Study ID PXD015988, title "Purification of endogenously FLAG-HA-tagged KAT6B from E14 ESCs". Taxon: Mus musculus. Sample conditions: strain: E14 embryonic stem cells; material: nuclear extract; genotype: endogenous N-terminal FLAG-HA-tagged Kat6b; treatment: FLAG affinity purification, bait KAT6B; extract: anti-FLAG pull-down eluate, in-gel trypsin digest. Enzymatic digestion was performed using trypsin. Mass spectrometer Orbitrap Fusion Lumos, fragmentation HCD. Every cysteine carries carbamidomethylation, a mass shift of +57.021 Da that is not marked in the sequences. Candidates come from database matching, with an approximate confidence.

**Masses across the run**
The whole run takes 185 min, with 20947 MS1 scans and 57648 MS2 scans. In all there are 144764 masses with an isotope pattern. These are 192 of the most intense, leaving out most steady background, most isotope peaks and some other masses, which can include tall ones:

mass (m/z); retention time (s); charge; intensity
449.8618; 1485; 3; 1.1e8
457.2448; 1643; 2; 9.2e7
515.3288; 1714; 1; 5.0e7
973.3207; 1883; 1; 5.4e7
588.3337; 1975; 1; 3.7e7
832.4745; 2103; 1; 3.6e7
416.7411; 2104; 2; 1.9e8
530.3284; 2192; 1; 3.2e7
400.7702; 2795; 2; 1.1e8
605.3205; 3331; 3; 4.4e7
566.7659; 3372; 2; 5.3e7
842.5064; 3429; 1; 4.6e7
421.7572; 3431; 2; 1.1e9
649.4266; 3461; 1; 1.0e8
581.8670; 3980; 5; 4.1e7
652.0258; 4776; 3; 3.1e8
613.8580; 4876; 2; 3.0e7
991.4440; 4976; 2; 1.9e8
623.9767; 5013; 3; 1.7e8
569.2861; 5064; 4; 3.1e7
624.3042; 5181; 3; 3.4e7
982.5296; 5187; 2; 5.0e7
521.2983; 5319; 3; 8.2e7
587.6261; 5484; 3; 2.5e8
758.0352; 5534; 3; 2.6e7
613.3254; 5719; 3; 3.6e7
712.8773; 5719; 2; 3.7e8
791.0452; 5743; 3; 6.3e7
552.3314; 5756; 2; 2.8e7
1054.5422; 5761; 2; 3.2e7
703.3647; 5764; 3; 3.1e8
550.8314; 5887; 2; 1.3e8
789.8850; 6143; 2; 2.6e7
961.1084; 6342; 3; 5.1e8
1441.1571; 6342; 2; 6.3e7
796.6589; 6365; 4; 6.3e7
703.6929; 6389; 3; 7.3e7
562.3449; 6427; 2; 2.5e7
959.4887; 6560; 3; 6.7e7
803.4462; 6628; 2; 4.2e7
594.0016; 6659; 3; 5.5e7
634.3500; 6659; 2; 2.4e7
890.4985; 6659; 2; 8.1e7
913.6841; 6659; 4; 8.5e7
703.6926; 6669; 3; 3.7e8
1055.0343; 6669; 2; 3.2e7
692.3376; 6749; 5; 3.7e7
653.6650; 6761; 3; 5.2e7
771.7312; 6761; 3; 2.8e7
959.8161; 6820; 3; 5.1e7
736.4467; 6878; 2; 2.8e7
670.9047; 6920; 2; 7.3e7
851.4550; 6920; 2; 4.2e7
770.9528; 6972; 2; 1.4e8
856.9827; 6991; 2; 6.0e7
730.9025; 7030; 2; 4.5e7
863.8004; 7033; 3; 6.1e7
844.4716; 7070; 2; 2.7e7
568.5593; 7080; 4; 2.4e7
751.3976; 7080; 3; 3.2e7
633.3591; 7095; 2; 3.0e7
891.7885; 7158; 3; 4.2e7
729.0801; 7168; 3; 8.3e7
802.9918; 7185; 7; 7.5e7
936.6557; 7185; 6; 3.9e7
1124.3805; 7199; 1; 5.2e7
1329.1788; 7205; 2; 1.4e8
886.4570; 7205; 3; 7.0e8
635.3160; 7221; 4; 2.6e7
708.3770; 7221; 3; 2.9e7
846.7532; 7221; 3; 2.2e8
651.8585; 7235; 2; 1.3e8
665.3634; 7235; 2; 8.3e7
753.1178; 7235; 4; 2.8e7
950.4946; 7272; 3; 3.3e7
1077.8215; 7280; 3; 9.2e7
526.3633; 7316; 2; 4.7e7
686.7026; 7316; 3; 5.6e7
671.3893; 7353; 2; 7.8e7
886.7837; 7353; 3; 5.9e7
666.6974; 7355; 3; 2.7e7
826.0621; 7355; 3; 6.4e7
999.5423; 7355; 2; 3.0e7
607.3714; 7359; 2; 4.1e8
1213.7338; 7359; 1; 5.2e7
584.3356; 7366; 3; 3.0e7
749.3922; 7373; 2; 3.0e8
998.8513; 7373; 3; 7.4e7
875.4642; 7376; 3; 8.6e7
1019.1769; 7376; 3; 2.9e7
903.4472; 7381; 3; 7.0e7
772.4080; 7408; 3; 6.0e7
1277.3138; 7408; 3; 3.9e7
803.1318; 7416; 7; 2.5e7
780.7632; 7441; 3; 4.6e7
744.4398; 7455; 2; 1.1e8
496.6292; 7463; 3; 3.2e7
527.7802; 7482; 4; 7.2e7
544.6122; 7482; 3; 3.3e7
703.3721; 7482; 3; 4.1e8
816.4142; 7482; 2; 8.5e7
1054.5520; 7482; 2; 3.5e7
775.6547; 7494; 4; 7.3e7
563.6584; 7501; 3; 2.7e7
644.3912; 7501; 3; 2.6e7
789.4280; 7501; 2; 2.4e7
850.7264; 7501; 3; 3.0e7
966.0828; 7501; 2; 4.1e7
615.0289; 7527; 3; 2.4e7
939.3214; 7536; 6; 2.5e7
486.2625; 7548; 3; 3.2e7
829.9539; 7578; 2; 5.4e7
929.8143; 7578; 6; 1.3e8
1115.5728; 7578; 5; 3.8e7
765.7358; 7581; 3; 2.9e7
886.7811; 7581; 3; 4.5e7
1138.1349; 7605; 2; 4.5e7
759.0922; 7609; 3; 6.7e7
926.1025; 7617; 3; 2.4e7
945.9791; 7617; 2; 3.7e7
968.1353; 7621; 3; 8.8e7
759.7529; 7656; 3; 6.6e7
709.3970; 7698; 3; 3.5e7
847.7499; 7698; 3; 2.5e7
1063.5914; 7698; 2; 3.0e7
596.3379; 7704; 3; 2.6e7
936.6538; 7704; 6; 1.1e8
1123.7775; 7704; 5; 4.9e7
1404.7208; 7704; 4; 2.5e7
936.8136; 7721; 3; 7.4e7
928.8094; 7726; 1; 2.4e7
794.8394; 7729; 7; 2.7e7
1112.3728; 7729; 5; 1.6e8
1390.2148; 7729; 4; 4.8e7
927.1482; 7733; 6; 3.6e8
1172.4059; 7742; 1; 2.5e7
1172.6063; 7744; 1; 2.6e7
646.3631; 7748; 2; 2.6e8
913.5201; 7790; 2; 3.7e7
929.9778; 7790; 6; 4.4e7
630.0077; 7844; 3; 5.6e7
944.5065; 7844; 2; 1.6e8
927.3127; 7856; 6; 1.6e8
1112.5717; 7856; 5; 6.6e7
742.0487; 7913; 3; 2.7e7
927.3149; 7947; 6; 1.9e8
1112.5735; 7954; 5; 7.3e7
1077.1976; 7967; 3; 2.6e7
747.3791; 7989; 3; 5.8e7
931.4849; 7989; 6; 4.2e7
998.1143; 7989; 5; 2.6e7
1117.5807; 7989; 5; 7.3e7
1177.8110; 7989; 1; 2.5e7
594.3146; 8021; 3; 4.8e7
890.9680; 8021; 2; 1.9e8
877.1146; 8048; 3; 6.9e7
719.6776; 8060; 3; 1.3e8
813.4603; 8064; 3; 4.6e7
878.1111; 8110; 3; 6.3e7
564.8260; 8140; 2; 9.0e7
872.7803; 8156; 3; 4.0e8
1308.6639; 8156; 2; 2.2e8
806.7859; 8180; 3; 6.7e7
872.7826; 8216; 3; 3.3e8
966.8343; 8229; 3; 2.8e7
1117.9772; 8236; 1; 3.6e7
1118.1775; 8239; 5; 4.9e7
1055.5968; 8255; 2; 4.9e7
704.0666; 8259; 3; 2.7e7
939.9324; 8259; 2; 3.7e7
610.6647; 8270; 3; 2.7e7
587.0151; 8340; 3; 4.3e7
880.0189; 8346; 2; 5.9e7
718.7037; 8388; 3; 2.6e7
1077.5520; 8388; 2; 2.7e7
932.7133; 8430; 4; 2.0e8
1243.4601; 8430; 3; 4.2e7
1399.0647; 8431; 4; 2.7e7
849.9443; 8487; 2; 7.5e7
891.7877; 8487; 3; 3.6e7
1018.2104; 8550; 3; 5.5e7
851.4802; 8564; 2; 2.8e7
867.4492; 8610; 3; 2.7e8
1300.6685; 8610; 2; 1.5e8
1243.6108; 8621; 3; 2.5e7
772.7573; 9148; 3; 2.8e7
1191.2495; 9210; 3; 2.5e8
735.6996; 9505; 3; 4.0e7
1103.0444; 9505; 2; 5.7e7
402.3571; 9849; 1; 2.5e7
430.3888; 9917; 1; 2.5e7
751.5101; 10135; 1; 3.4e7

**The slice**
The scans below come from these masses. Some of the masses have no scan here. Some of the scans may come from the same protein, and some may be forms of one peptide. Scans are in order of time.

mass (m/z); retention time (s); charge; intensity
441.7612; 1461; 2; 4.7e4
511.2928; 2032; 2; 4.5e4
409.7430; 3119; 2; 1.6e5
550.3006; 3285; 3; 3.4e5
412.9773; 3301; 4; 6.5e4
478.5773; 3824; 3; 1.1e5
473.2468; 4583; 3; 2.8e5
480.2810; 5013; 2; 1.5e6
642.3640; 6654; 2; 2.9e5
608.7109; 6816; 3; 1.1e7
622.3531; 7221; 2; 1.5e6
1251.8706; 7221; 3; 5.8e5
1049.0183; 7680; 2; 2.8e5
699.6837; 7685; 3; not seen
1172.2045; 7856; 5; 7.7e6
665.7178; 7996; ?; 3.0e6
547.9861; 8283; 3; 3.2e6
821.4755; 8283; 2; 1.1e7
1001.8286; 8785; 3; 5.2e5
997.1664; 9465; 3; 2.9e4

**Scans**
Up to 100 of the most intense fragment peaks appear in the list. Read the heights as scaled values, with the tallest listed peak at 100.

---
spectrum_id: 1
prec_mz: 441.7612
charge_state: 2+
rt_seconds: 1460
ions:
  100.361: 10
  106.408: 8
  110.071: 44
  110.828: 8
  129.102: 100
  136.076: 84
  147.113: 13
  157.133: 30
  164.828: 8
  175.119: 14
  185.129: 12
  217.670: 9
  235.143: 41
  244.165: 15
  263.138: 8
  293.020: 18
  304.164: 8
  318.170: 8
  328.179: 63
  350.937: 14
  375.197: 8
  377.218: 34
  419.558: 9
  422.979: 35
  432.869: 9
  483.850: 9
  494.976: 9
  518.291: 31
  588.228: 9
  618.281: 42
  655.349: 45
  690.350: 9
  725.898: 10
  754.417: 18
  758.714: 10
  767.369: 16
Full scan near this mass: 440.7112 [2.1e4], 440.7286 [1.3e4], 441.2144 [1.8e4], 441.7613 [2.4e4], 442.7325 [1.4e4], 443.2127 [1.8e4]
Proposed peptides:
- KVHETLR: 0.98
Source protein: Small subunit processome component 20 homolog (Utp20, Q5XG71)
Annotated peaks:
mz,ion
110.071,immonium H
175.119,y1
328.179,y5^2
518.291,y4
655.349,y5
754.417,y6

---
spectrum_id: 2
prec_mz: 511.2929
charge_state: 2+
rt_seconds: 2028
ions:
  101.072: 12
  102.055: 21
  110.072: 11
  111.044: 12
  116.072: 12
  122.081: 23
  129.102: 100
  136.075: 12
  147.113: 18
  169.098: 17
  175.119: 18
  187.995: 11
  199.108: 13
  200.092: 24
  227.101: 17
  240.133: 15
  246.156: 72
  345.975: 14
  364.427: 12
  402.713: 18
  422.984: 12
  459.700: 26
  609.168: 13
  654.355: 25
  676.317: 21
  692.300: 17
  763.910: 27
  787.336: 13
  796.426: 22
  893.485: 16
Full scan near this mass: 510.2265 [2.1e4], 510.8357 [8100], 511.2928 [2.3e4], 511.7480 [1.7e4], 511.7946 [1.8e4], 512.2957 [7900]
Proposed peptides:
- KPAAPVPDAR: 0.99
Source protein: Small subunit processome component 20 homolog (Utp20, Q5XG71)
Annotated peaks:
mz,ion
175.119,y1
240.133,int(PAA)
246.156,y2
654.355,y6
796.426,y8
893.485,y9

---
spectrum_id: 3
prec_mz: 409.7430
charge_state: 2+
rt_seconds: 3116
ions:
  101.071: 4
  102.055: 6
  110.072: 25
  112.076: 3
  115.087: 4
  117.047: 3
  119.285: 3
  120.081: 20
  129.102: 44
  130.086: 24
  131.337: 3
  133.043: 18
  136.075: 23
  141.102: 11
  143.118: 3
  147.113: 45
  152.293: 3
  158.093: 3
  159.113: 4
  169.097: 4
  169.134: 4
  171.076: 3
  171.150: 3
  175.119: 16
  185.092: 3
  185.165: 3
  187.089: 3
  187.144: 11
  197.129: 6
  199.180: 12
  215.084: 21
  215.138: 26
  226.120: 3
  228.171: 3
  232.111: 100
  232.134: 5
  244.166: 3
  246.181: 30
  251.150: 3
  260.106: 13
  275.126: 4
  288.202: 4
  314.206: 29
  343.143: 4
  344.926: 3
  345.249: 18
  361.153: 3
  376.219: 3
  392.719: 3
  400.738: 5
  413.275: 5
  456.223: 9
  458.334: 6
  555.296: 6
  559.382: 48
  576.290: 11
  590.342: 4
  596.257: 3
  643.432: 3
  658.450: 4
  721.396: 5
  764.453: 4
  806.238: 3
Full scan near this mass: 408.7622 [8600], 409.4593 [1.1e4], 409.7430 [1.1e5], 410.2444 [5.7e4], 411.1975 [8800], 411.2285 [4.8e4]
Proposed peptides:
- CVTIVVK: 0.99
Source protein: Small subunit processome component 20 homolog (Utp20, Q5XG71)
Annotated peaks:
mz,ion
129.102,y1-18
130.086,y1-17
133.043,a1
147.113,y1
187.144,int(TI-28)
197.129,int(TI-18)
215.138,int(TI)
228.171,y2-18
232.111,a2
246.181,y2
260.106,b2
314.206,int(VTI)
343.143,b3-18
345.249,y3
361.153,b3
400.738,precursor-18^2
413.275,int(VTIV)
456.223,b4-18
458.334,y4
555.296,b5-18
559.382,y5
658.450,y6

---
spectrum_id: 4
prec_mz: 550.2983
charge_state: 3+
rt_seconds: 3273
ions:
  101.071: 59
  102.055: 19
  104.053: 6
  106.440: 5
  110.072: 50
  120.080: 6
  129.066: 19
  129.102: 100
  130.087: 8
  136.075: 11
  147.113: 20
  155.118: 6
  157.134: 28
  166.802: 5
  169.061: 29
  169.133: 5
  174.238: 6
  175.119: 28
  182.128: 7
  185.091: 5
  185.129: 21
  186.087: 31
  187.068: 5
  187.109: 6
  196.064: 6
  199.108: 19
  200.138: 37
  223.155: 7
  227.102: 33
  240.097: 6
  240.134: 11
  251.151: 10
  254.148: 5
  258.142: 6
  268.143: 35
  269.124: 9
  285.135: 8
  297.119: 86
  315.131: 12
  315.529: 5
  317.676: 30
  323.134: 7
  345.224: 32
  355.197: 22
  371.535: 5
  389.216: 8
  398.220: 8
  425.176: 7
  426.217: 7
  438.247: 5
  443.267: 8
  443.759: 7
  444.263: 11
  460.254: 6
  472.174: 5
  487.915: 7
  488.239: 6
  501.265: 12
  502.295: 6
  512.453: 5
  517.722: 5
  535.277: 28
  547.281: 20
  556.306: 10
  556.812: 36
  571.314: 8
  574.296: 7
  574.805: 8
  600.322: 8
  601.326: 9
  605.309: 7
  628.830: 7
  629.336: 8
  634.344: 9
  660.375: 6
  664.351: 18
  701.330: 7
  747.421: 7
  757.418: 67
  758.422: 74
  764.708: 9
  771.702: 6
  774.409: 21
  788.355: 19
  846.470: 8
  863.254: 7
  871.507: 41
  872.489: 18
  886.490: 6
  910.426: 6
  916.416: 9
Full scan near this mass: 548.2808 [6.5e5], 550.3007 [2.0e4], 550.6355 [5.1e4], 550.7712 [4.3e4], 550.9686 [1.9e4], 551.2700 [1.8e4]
Proposed peptides:
- HFIHVLQSGQINQK: 0.90
Source protein: Small subunit processome component 20 homolog (Utp20, Q5XG71)
Annotated peaks:
mz,ion
101.071,immonium Q
110.072,immonium H
120.080,immonium F
129.102,y1-18
130.087,y1-17
147.113,y1
258.142,y2-17
268.143,b4^2
285.135,b2
317.676,b5^2
389.216,y3
398.220,b3
438.247,b7^2
501.265,b9-18^2
502.295,y4
535.277,b4
574.296,b10^2
634.344,b5
747.421,b6
774.409,y7

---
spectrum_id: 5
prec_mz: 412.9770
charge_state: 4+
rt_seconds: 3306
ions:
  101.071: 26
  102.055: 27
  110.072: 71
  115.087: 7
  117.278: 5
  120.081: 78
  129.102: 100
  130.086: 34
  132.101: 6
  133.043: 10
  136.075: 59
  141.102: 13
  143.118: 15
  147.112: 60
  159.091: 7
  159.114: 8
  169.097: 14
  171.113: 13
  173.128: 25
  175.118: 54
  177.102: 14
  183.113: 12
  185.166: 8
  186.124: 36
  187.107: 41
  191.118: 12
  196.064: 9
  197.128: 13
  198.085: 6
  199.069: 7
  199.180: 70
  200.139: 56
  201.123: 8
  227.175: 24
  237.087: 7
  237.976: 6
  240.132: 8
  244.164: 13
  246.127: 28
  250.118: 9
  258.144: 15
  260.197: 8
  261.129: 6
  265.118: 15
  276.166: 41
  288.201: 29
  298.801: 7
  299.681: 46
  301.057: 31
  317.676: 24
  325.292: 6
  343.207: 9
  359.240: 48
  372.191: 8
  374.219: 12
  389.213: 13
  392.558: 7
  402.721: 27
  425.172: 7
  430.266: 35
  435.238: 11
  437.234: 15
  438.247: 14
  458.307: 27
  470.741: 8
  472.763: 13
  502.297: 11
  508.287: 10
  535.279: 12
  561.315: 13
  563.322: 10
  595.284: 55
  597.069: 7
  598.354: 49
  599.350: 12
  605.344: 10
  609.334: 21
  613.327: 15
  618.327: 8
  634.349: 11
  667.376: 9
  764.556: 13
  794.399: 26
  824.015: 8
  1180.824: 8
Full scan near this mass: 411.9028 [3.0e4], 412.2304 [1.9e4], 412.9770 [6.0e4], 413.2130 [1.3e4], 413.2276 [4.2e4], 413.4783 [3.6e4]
The same neutral mass as scan 4, in a different charge state. Shared peaks include scan 4's b4, b5, b5^2, b7^2, y1, y3 and y4.
Proposed peptides:
- HFIHVLQSGQINQK: 0.99
Source protein: Small subunit processome component 20 homolog (Utp20, Q5XG71)
Annotated peaks:
mz,ion
101.071,immonium Q
110.072,immonium H
120.081,immonium F
129.102,y1-18
130.086,y1-17
147.112,y1
258.144,y2-17
317.676,b5^2
372.191,y3-17
374.219,b6^2
389.213,y3
438.247,b7^2
472.763,b8-18^2
502.297,y4
508.287,y9^2
535.279,b4
613.327,y5-17
634.349,b5

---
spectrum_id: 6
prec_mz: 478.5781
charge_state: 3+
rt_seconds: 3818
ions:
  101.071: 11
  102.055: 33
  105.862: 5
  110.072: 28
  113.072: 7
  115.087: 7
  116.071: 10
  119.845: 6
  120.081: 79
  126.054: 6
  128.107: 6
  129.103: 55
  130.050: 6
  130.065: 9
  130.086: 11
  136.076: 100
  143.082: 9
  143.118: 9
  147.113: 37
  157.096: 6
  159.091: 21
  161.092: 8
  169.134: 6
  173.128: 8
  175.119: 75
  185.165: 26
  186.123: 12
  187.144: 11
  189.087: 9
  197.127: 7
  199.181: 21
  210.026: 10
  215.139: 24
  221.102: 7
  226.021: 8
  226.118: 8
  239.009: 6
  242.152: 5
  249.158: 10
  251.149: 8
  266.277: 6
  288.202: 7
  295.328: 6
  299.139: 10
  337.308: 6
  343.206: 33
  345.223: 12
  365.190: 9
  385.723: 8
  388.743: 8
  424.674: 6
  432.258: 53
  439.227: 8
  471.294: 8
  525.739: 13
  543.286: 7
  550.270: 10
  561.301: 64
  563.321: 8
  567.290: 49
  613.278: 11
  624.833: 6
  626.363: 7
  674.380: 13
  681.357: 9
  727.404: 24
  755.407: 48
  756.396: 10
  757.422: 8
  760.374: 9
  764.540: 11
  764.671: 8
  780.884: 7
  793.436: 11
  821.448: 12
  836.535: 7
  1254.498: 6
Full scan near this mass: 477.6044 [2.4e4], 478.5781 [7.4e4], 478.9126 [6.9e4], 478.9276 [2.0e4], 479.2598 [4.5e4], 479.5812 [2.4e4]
Proposed peptides:
- TNM[Oxidation]HIFIESGLR: 0.99
Source protein: Small subunit processome component 20 homolog (Utp20, Q5XG71)
Annotated peaks:
mz,ion
102.055,immonium E
110.072,immonium H
120.081,immonium F
175.119,y1
288.202,y2
345.223,y3
432.258,y4
543.286,y5-18
561.301,y5
613.278,b5
674.380,y6
821.448,y7

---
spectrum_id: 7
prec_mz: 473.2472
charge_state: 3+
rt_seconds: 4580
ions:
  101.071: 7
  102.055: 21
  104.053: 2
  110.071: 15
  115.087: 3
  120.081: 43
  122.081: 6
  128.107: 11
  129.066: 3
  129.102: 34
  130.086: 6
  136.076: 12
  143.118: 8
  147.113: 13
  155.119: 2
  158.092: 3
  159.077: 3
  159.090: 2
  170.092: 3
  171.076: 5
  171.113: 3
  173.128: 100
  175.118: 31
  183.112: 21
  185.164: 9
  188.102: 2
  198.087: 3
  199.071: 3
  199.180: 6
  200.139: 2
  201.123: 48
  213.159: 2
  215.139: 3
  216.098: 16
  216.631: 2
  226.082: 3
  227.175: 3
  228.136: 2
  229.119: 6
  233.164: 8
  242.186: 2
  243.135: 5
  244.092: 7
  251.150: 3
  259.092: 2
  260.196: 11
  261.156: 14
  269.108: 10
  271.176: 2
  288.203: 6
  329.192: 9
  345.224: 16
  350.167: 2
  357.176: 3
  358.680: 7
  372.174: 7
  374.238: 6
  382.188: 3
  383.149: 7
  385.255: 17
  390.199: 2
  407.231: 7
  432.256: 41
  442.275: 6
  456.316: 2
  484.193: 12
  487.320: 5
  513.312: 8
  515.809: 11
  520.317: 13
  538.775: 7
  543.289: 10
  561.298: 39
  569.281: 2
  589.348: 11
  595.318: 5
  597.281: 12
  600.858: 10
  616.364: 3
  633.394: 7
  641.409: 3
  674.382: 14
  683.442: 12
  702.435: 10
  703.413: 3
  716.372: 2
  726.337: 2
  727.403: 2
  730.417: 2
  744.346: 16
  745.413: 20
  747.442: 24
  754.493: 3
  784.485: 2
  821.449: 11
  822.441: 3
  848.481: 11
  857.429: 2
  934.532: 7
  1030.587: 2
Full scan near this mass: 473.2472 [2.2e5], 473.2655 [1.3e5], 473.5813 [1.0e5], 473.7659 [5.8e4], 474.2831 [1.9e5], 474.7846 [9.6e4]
Relative to scan 6, the neutral mass is about 15.99 Da lighter. Recurring here: that scan's y1, y2, y3, y4, y5, y6 and y7. Moved by the same mass: that scan's b5 to 597.281.
Proposed peptides:
- TNMHIFIESGLR: 0.99
Source protein: Small subunit processome component 20 homolog (Utp20, Q5XG71)
Annotated peaks:
mz,ion
102.055,immonium E
104.053,immonium M
110.071,immonium H
120.081,immonium F
158.092,y1-17
175.118,y1
188.102,a2
198.087,b2-18
199.071,b2-17
216.098,b2
216.631,y4^2
271.176,y2-17
288.203,y2
345.224,y3
382.188,int(MHI)
383.149,int(NMH)
390.199,int(FIE)
432.256,y4
484.193,b4
543.289,y5-18
561.298,y5
569.281,a5
597.281,b5
674.382,y6
726.337,b6-18
744.346,b6
821.449,y7
857.429,b7
934.532,y8
Probable co-eluting peptide: NELFLPGR, charge 2, m/z 473.26; its peaks: b2 244.092, y3 329.192, b3 357.176, y4 442.275, y5 589.348

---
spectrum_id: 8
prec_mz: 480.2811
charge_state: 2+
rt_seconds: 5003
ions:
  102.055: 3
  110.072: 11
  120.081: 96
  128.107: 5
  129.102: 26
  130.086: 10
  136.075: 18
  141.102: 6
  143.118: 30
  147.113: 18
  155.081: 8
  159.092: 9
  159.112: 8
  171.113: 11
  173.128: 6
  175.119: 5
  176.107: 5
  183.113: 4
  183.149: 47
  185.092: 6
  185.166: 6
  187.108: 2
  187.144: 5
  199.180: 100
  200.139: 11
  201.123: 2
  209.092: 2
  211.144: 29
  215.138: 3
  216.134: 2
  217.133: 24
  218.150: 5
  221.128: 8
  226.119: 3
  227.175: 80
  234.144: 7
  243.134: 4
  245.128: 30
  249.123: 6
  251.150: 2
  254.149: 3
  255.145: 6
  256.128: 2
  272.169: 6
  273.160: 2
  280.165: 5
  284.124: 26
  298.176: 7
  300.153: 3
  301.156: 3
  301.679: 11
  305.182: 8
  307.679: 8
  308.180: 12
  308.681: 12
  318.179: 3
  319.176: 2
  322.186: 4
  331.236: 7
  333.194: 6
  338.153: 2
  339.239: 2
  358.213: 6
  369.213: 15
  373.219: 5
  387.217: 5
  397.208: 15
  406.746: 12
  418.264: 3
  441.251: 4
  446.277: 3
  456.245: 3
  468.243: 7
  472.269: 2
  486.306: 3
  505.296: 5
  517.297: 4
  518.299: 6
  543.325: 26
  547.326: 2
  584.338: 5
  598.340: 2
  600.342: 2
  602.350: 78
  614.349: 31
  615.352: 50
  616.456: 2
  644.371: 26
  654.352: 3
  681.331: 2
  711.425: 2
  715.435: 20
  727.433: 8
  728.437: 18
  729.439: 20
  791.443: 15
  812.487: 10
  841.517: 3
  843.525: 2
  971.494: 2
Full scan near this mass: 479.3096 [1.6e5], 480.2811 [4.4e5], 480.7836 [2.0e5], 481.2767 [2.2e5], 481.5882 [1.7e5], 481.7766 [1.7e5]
Proposed peptides:
- FPLPSIASK: 0.99
Source protein: Small subunit processome component 20 homolog (Utp20, Q5XG71)
Annotated peaks:
mz,ion
120.081,immonium F
129.102,y1-18
130.086,y1-17
147.113,y1
201.123,y4-17^2
216.134,y2-18
217.133,a2
234.144,y2
245.128,b2
280.165,int(LPS-18)
298.176,int(LPS)
301.679,y6^2
305.182,y3
358.213,b3
369.213,int(PSIA)
406.746,y8^2
418.264,y4
456.245,int(PSIAS)
505.296,y5
584.338,y6-18
602.350,y6
715.435,y7
812.487,y8

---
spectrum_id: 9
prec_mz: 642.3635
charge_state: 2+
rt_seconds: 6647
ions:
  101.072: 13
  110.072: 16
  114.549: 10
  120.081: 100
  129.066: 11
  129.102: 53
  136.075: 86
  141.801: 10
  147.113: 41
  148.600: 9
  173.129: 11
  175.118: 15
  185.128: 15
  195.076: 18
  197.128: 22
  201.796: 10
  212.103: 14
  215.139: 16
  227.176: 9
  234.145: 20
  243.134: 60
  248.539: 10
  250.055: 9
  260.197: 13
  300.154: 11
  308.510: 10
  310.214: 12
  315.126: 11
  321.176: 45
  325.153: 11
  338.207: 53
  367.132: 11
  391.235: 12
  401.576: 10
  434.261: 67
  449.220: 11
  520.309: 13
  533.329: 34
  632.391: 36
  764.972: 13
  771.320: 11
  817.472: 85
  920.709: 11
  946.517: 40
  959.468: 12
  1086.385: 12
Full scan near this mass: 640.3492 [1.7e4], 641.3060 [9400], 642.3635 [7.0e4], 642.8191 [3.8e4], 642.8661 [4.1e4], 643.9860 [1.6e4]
Proposed peptides:
- [Gln->pyro-Glu]-QLLEGQVVLSSK: 0.99
Source protein: Small subunit processome component 20 homolog (Utp20, Q5XG71)
Annotated peaks:
mz,ion
101.072,immonium Q
129.102,y1-18
147.113,y1
197.128,a2
215.139,int(LE-28)
227.176,int(LL)
234.145,y2
243.134,int(LE)
300.154,int(LEG)
310.214,a3
321.176,y3
338.207,b3
434.261,y4
533.329,y5
632.391,y6
817.472,y8
946.517,y9

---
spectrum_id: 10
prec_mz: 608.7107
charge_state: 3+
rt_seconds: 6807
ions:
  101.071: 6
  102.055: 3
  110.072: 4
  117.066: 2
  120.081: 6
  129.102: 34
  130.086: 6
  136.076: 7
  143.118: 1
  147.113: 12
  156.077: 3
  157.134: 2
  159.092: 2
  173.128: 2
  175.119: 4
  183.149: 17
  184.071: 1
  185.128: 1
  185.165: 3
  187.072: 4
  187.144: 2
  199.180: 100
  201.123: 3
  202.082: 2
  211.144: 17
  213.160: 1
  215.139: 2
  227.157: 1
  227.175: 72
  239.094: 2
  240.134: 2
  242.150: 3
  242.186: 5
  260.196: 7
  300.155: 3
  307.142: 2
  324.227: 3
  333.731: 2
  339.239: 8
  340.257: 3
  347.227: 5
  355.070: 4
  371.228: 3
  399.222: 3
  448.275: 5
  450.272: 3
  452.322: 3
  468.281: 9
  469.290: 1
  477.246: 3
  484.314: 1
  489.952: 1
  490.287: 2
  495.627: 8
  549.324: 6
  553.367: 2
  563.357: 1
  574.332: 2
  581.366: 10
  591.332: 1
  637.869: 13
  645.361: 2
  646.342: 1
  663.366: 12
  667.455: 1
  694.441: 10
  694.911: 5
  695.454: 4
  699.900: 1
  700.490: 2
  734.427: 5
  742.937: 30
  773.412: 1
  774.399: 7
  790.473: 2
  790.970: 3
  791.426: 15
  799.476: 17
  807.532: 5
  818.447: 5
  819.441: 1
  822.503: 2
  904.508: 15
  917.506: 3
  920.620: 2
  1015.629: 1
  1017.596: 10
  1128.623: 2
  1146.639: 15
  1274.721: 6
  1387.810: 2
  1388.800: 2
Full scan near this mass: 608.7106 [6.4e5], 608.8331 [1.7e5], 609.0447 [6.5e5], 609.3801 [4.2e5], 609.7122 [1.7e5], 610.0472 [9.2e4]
Proposed peptides:
- LILPLKEILQNTTSLK: 0.99
Source protein: Small subunit processome component 20 homolog (Utp20, Q5XG71)
Annotated peaks:
mz,ion
101.071,immonium Q
102.055,immonium E
129.102,y1-18
130.086,y1-17
147.113,y1
173.128,int(SL-28)
183.149,int(LP-28)
199.180,a2
201.123,int(SL)
211.144,int(LP)
227.175,b2
242.150,int(LQ)
242.186,y2-18
260.196,y2
324.227,int(ILP)
339.239,int(PLK)
340.257,b3
347.227,y3
371.228,int(LKE)
448.275,y4
452.322,int(LPLK)
468.281,int(PLKE)
484.314,int(LKEI)
495.627,y13^3
549.324,y5
581.366,int(PLKEI)
637.869,y11^2
645.361,y6-18
646.342,y6-17
663.366,y6
734.427,y13-17^2
742.937,y13^2
773.412,y7-18
774.399,y7-17
790.473,y14-18^2
790.970,y14-17^2
791.426,y7
799.476,y14^2
807.532,b7
904.508,y8
920.620,b8
1017.596,y9
1128.623,y10-18
1146.639,y10
1274.721,y11
1387.810,y12
Probable co-eluting peptide: DALVDIIGICK, charge 2, m/z 608.83; its peaks: b2 187.072, b3 300.155, y2 307.142, b4 399.222, y4 477.246, y7 818.447, y8 917.506

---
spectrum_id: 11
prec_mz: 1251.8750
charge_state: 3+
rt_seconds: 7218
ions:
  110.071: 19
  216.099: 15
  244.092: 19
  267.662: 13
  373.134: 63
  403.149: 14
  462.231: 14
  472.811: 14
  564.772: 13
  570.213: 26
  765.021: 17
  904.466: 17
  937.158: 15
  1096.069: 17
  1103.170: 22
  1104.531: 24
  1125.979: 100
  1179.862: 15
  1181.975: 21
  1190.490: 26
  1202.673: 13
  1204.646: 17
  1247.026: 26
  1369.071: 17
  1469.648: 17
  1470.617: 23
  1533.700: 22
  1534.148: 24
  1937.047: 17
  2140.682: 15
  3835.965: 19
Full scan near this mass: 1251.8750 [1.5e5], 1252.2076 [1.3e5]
Proposed peptides:
- NEENTVEMAELLEPEAMEVEDMDEAGKEQASER isolated at M+1: 0.90
Source protein: Small subunit processome component 20 homolog (Utp20, Q5XG71)
Annotated peaks:
mz,ion
216.099,a2
244.092,b2
373.134,b3
462.231,y4
570.213,b5-18
1104.531,y10
1125.979,y20^2
1181.975,y21-17^2
1190.490,y21^2
1247.026,y22^2

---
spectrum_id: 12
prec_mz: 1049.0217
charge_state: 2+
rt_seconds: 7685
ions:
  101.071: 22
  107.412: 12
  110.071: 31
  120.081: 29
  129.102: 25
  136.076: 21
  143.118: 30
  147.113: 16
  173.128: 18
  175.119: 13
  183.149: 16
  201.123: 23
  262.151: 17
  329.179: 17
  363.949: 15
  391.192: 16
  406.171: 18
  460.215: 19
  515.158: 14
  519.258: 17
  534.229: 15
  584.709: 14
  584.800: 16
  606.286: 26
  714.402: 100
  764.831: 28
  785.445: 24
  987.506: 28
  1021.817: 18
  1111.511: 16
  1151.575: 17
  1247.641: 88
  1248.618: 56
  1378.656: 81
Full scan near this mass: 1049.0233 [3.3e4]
Proposed peptides:
- SLQNYIMPYAMAPILDEK: 0.99
Source protein: Small subunit processome component 20 homolog (Utp20, Q5XG71)
Annotated peaks:
mz,ion
101.071,immonium Q
129.102,y1-18
136.076,immonium Y
147.113,y1
173.128,a2
201.123,b2
329.179,b3
406.171,int(QNY)
519.258,int(LQNY)
606.286,b5
714.402,y6
785.445,y7
987.506,y9
1247.641,y11
1378.656,y12

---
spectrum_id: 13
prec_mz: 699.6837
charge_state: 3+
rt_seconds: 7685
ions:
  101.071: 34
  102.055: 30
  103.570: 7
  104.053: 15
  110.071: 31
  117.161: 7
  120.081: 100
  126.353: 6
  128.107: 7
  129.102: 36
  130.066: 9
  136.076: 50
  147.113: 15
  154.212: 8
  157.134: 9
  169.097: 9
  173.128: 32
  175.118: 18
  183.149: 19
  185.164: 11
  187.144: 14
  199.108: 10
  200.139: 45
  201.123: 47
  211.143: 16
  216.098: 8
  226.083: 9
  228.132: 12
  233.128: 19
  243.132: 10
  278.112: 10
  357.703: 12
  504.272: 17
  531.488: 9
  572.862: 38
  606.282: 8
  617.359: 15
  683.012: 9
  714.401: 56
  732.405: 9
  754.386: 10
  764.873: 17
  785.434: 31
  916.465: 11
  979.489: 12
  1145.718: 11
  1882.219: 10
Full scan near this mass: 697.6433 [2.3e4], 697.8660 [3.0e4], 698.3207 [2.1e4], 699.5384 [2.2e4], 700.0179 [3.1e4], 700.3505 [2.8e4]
Same neutral mass as scan 12, at another charge and at about the same time. Shared peaks include that scan's b2, b5, y1, y6 and y7.
Proposed peptides:
- SLQNYIMPYAMAPILDEK: 0.90
Source protein: Small subunit processome component 20 homolog (Utp20, Q5XG71)
Annotated peaks:
mz,ion
101.071,immonium Q
102.055,immonium E
104.053,immonium M
129.102,y1-18
130.066,y2-17^2
136.076,immonium Y
147.113,y1
173.128,a2
201.123,b2
357.703,y6^2
504.272,y4
606.282,b5
617.359,y5
714.401,y6
785.434,y7
916.465,y8

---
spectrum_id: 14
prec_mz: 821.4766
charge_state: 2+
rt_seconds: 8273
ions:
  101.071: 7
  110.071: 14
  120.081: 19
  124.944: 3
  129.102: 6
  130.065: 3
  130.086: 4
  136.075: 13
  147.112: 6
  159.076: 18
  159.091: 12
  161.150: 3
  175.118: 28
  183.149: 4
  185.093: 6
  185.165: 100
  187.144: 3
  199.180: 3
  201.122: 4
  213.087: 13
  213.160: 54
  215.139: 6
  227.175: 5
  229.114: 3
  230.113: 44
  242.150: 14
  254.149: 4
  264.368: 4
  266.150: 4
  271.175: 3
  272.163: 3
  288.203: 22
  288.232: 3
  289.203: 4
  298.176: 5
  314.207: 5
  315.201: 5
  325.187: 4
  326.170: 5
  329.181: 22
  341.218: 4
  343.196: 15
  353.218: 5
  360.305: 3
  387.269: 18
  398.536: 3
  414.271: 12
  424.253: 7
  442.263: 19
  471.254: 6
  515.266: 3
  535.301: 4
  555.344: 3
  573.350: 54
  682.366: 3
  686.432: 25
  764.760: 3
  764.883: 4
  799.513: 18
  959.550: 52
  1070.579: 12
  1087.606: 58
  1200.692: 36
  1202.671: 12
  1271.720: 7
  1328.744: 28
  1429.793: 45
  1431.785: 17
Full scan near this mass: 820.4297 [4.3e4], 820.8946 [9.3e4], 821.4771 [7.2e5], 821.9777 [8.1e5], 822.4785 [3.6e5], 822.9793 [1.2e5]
Proposed peptides:
- VITGALQCLIWVLR: 0.99
Source protein: Small subunit processome component 20 homolog (Utp20, Q5XG71)
Annotated peaks:
mz,ion
101.071,immonium Q
159.076,int(TG)
159.091,immonium W
175.118,y1
185.165,a2
187.144,int(IT-28)
199.180,int(LI-28)
213.160,b2
215.139,int(IT)
227.175,int(LI)
230.113,int(TGA)
242.150,int(LQ)
271.175,y2-17
288.203,y2
314.207,b3
343.196,int(ITGA)
353.218,b4-18
387.269,y3
414.271,a5
424.253,b5-18
442.263,b5
515.266,int(LQCL)
555.344,b6
573.350,y4
686.432,y5
799.513,y6
959.550,y7
1070.579,y8-17
1087.606,y8
1200.692,y9
1271.720,y10
1328.744,y11
1429.793,y12

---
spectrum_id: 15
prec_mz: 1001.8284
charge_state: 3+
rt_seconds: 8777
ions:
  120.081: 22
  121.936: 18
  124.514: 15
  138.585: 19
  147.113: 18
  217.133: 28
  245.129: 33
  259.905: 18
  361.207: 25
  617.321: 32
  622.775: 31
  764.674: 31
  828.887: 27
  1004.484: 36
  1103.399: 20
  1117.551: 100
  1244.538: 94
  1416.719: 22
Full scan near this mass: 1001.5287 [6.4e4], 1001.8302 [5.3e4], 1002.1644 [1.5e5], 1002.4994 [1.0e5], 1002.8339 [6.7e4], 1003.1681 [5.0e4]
Proposed peptides:
- SSSEHVLEM[Oxidation]LDPFVSVLINCLGAQDVK: 0.60
Source protein: Small subunit processome component 20 homolog (Utp20, Q5XG71), if the peptide is right
Annotated peaks:
mz,ion
120.081,immonium F
147.113,y1
217.133,int(PF-28)
245.129,int(PF)
361.207,y3
617.321,y6
622.775,b11^2
828.887,b15-18^2
1004.484,y9
1117.551,y10
1244.538,b11

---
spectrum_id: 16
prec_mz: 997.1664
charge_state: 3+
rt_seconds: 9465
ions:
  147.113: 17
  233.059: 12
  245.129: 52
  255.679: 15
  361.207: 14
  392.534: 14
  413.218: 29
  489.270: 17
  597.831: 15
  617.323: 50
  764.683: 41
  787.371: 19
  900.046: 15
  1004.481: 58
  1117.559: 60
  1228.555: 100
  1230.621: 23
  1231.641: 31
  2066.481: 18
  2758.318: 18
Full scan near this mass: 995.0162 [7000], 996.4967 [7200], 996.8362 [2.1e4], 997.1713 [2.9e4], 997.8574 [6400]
Proposed peptides:
- SSSEHVLEMLDPFVSVLINCLGAQDVK isolated at M+2: 0.90
Source protein: Small subunit processome component 20 homolog (Utp20, Q5XG71)
Annotated peaks:
mz,ion
147.113,y1
245.129,int(ML)
361.207,y3
489.270,y4
617.323,y6
1004.481,y9
1117.559,y10
1228.555,b11

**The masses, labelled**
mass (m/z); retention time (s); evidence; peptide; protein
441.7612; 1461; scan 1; KVHETLR; Utp20
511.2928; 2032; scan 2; KPAAPVPDAR; Utp20
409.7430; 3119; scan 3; CVTIVVK; Utp20
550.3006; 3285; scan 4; HFIHVLQSGQINQK; Utp20
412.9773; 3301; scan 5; HFIHVLQSGQINQK; Utp20
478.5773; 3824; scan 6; TNM[Oxidation]HIFIESGLR; Utp20
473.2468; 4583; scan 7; TNMHIFIESGLR; Utp20
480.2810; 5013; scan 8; FPLPSIASK; Utp20
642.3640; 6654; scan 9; [Gln->pyro-Glu]-QLLEGQVVLSSK; Utp20
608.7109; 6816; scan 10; LILPLKEILQNTTSLK; Utp20
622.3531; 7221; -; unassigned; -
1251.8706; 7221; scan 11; NEENTVEMAELLEPEAMEVEDMDEAGKEQASER isolated at M+1; Utp20
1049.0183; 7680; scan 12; SLQNYIMPYAMAPILDEK; Utp20
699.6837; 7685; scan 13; SLQNYIMPYAMAPILDEK; Utp20
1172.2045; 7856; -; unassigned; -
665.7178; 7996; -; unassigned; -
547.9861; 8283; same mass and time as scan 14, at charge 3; VITGALQCLIWVLR; Utp20
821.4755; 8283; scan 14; VITGALQCLIWVLR; Utp20
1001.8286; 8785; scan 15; SSSEHVLEM[Oxidation]LDPFVSVLINCLGAQDVK (uncertain); Utp20, if the peptide is right
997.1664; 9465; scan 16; SSSEHVLEMLDPFVSVLINCLGAQDVK isolated at M+2; Utp20

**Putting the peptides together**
- Scans 1, 2, 3, 4, 5, 6, 7, 8, 9, 10, 11, 12, 13, 14 and 16: 12 peptides of Small subunit processome component 20 homolog (Utp20, Q5XG71). These scans cover residues 1595-1624, 1657-1670, 1699-1731, 1980-1995, 1999-2005, 2043-2052, 2078-2089, 2102-2151 and 2186-2192 of its 2788 residues. Scan 15 may belong here too.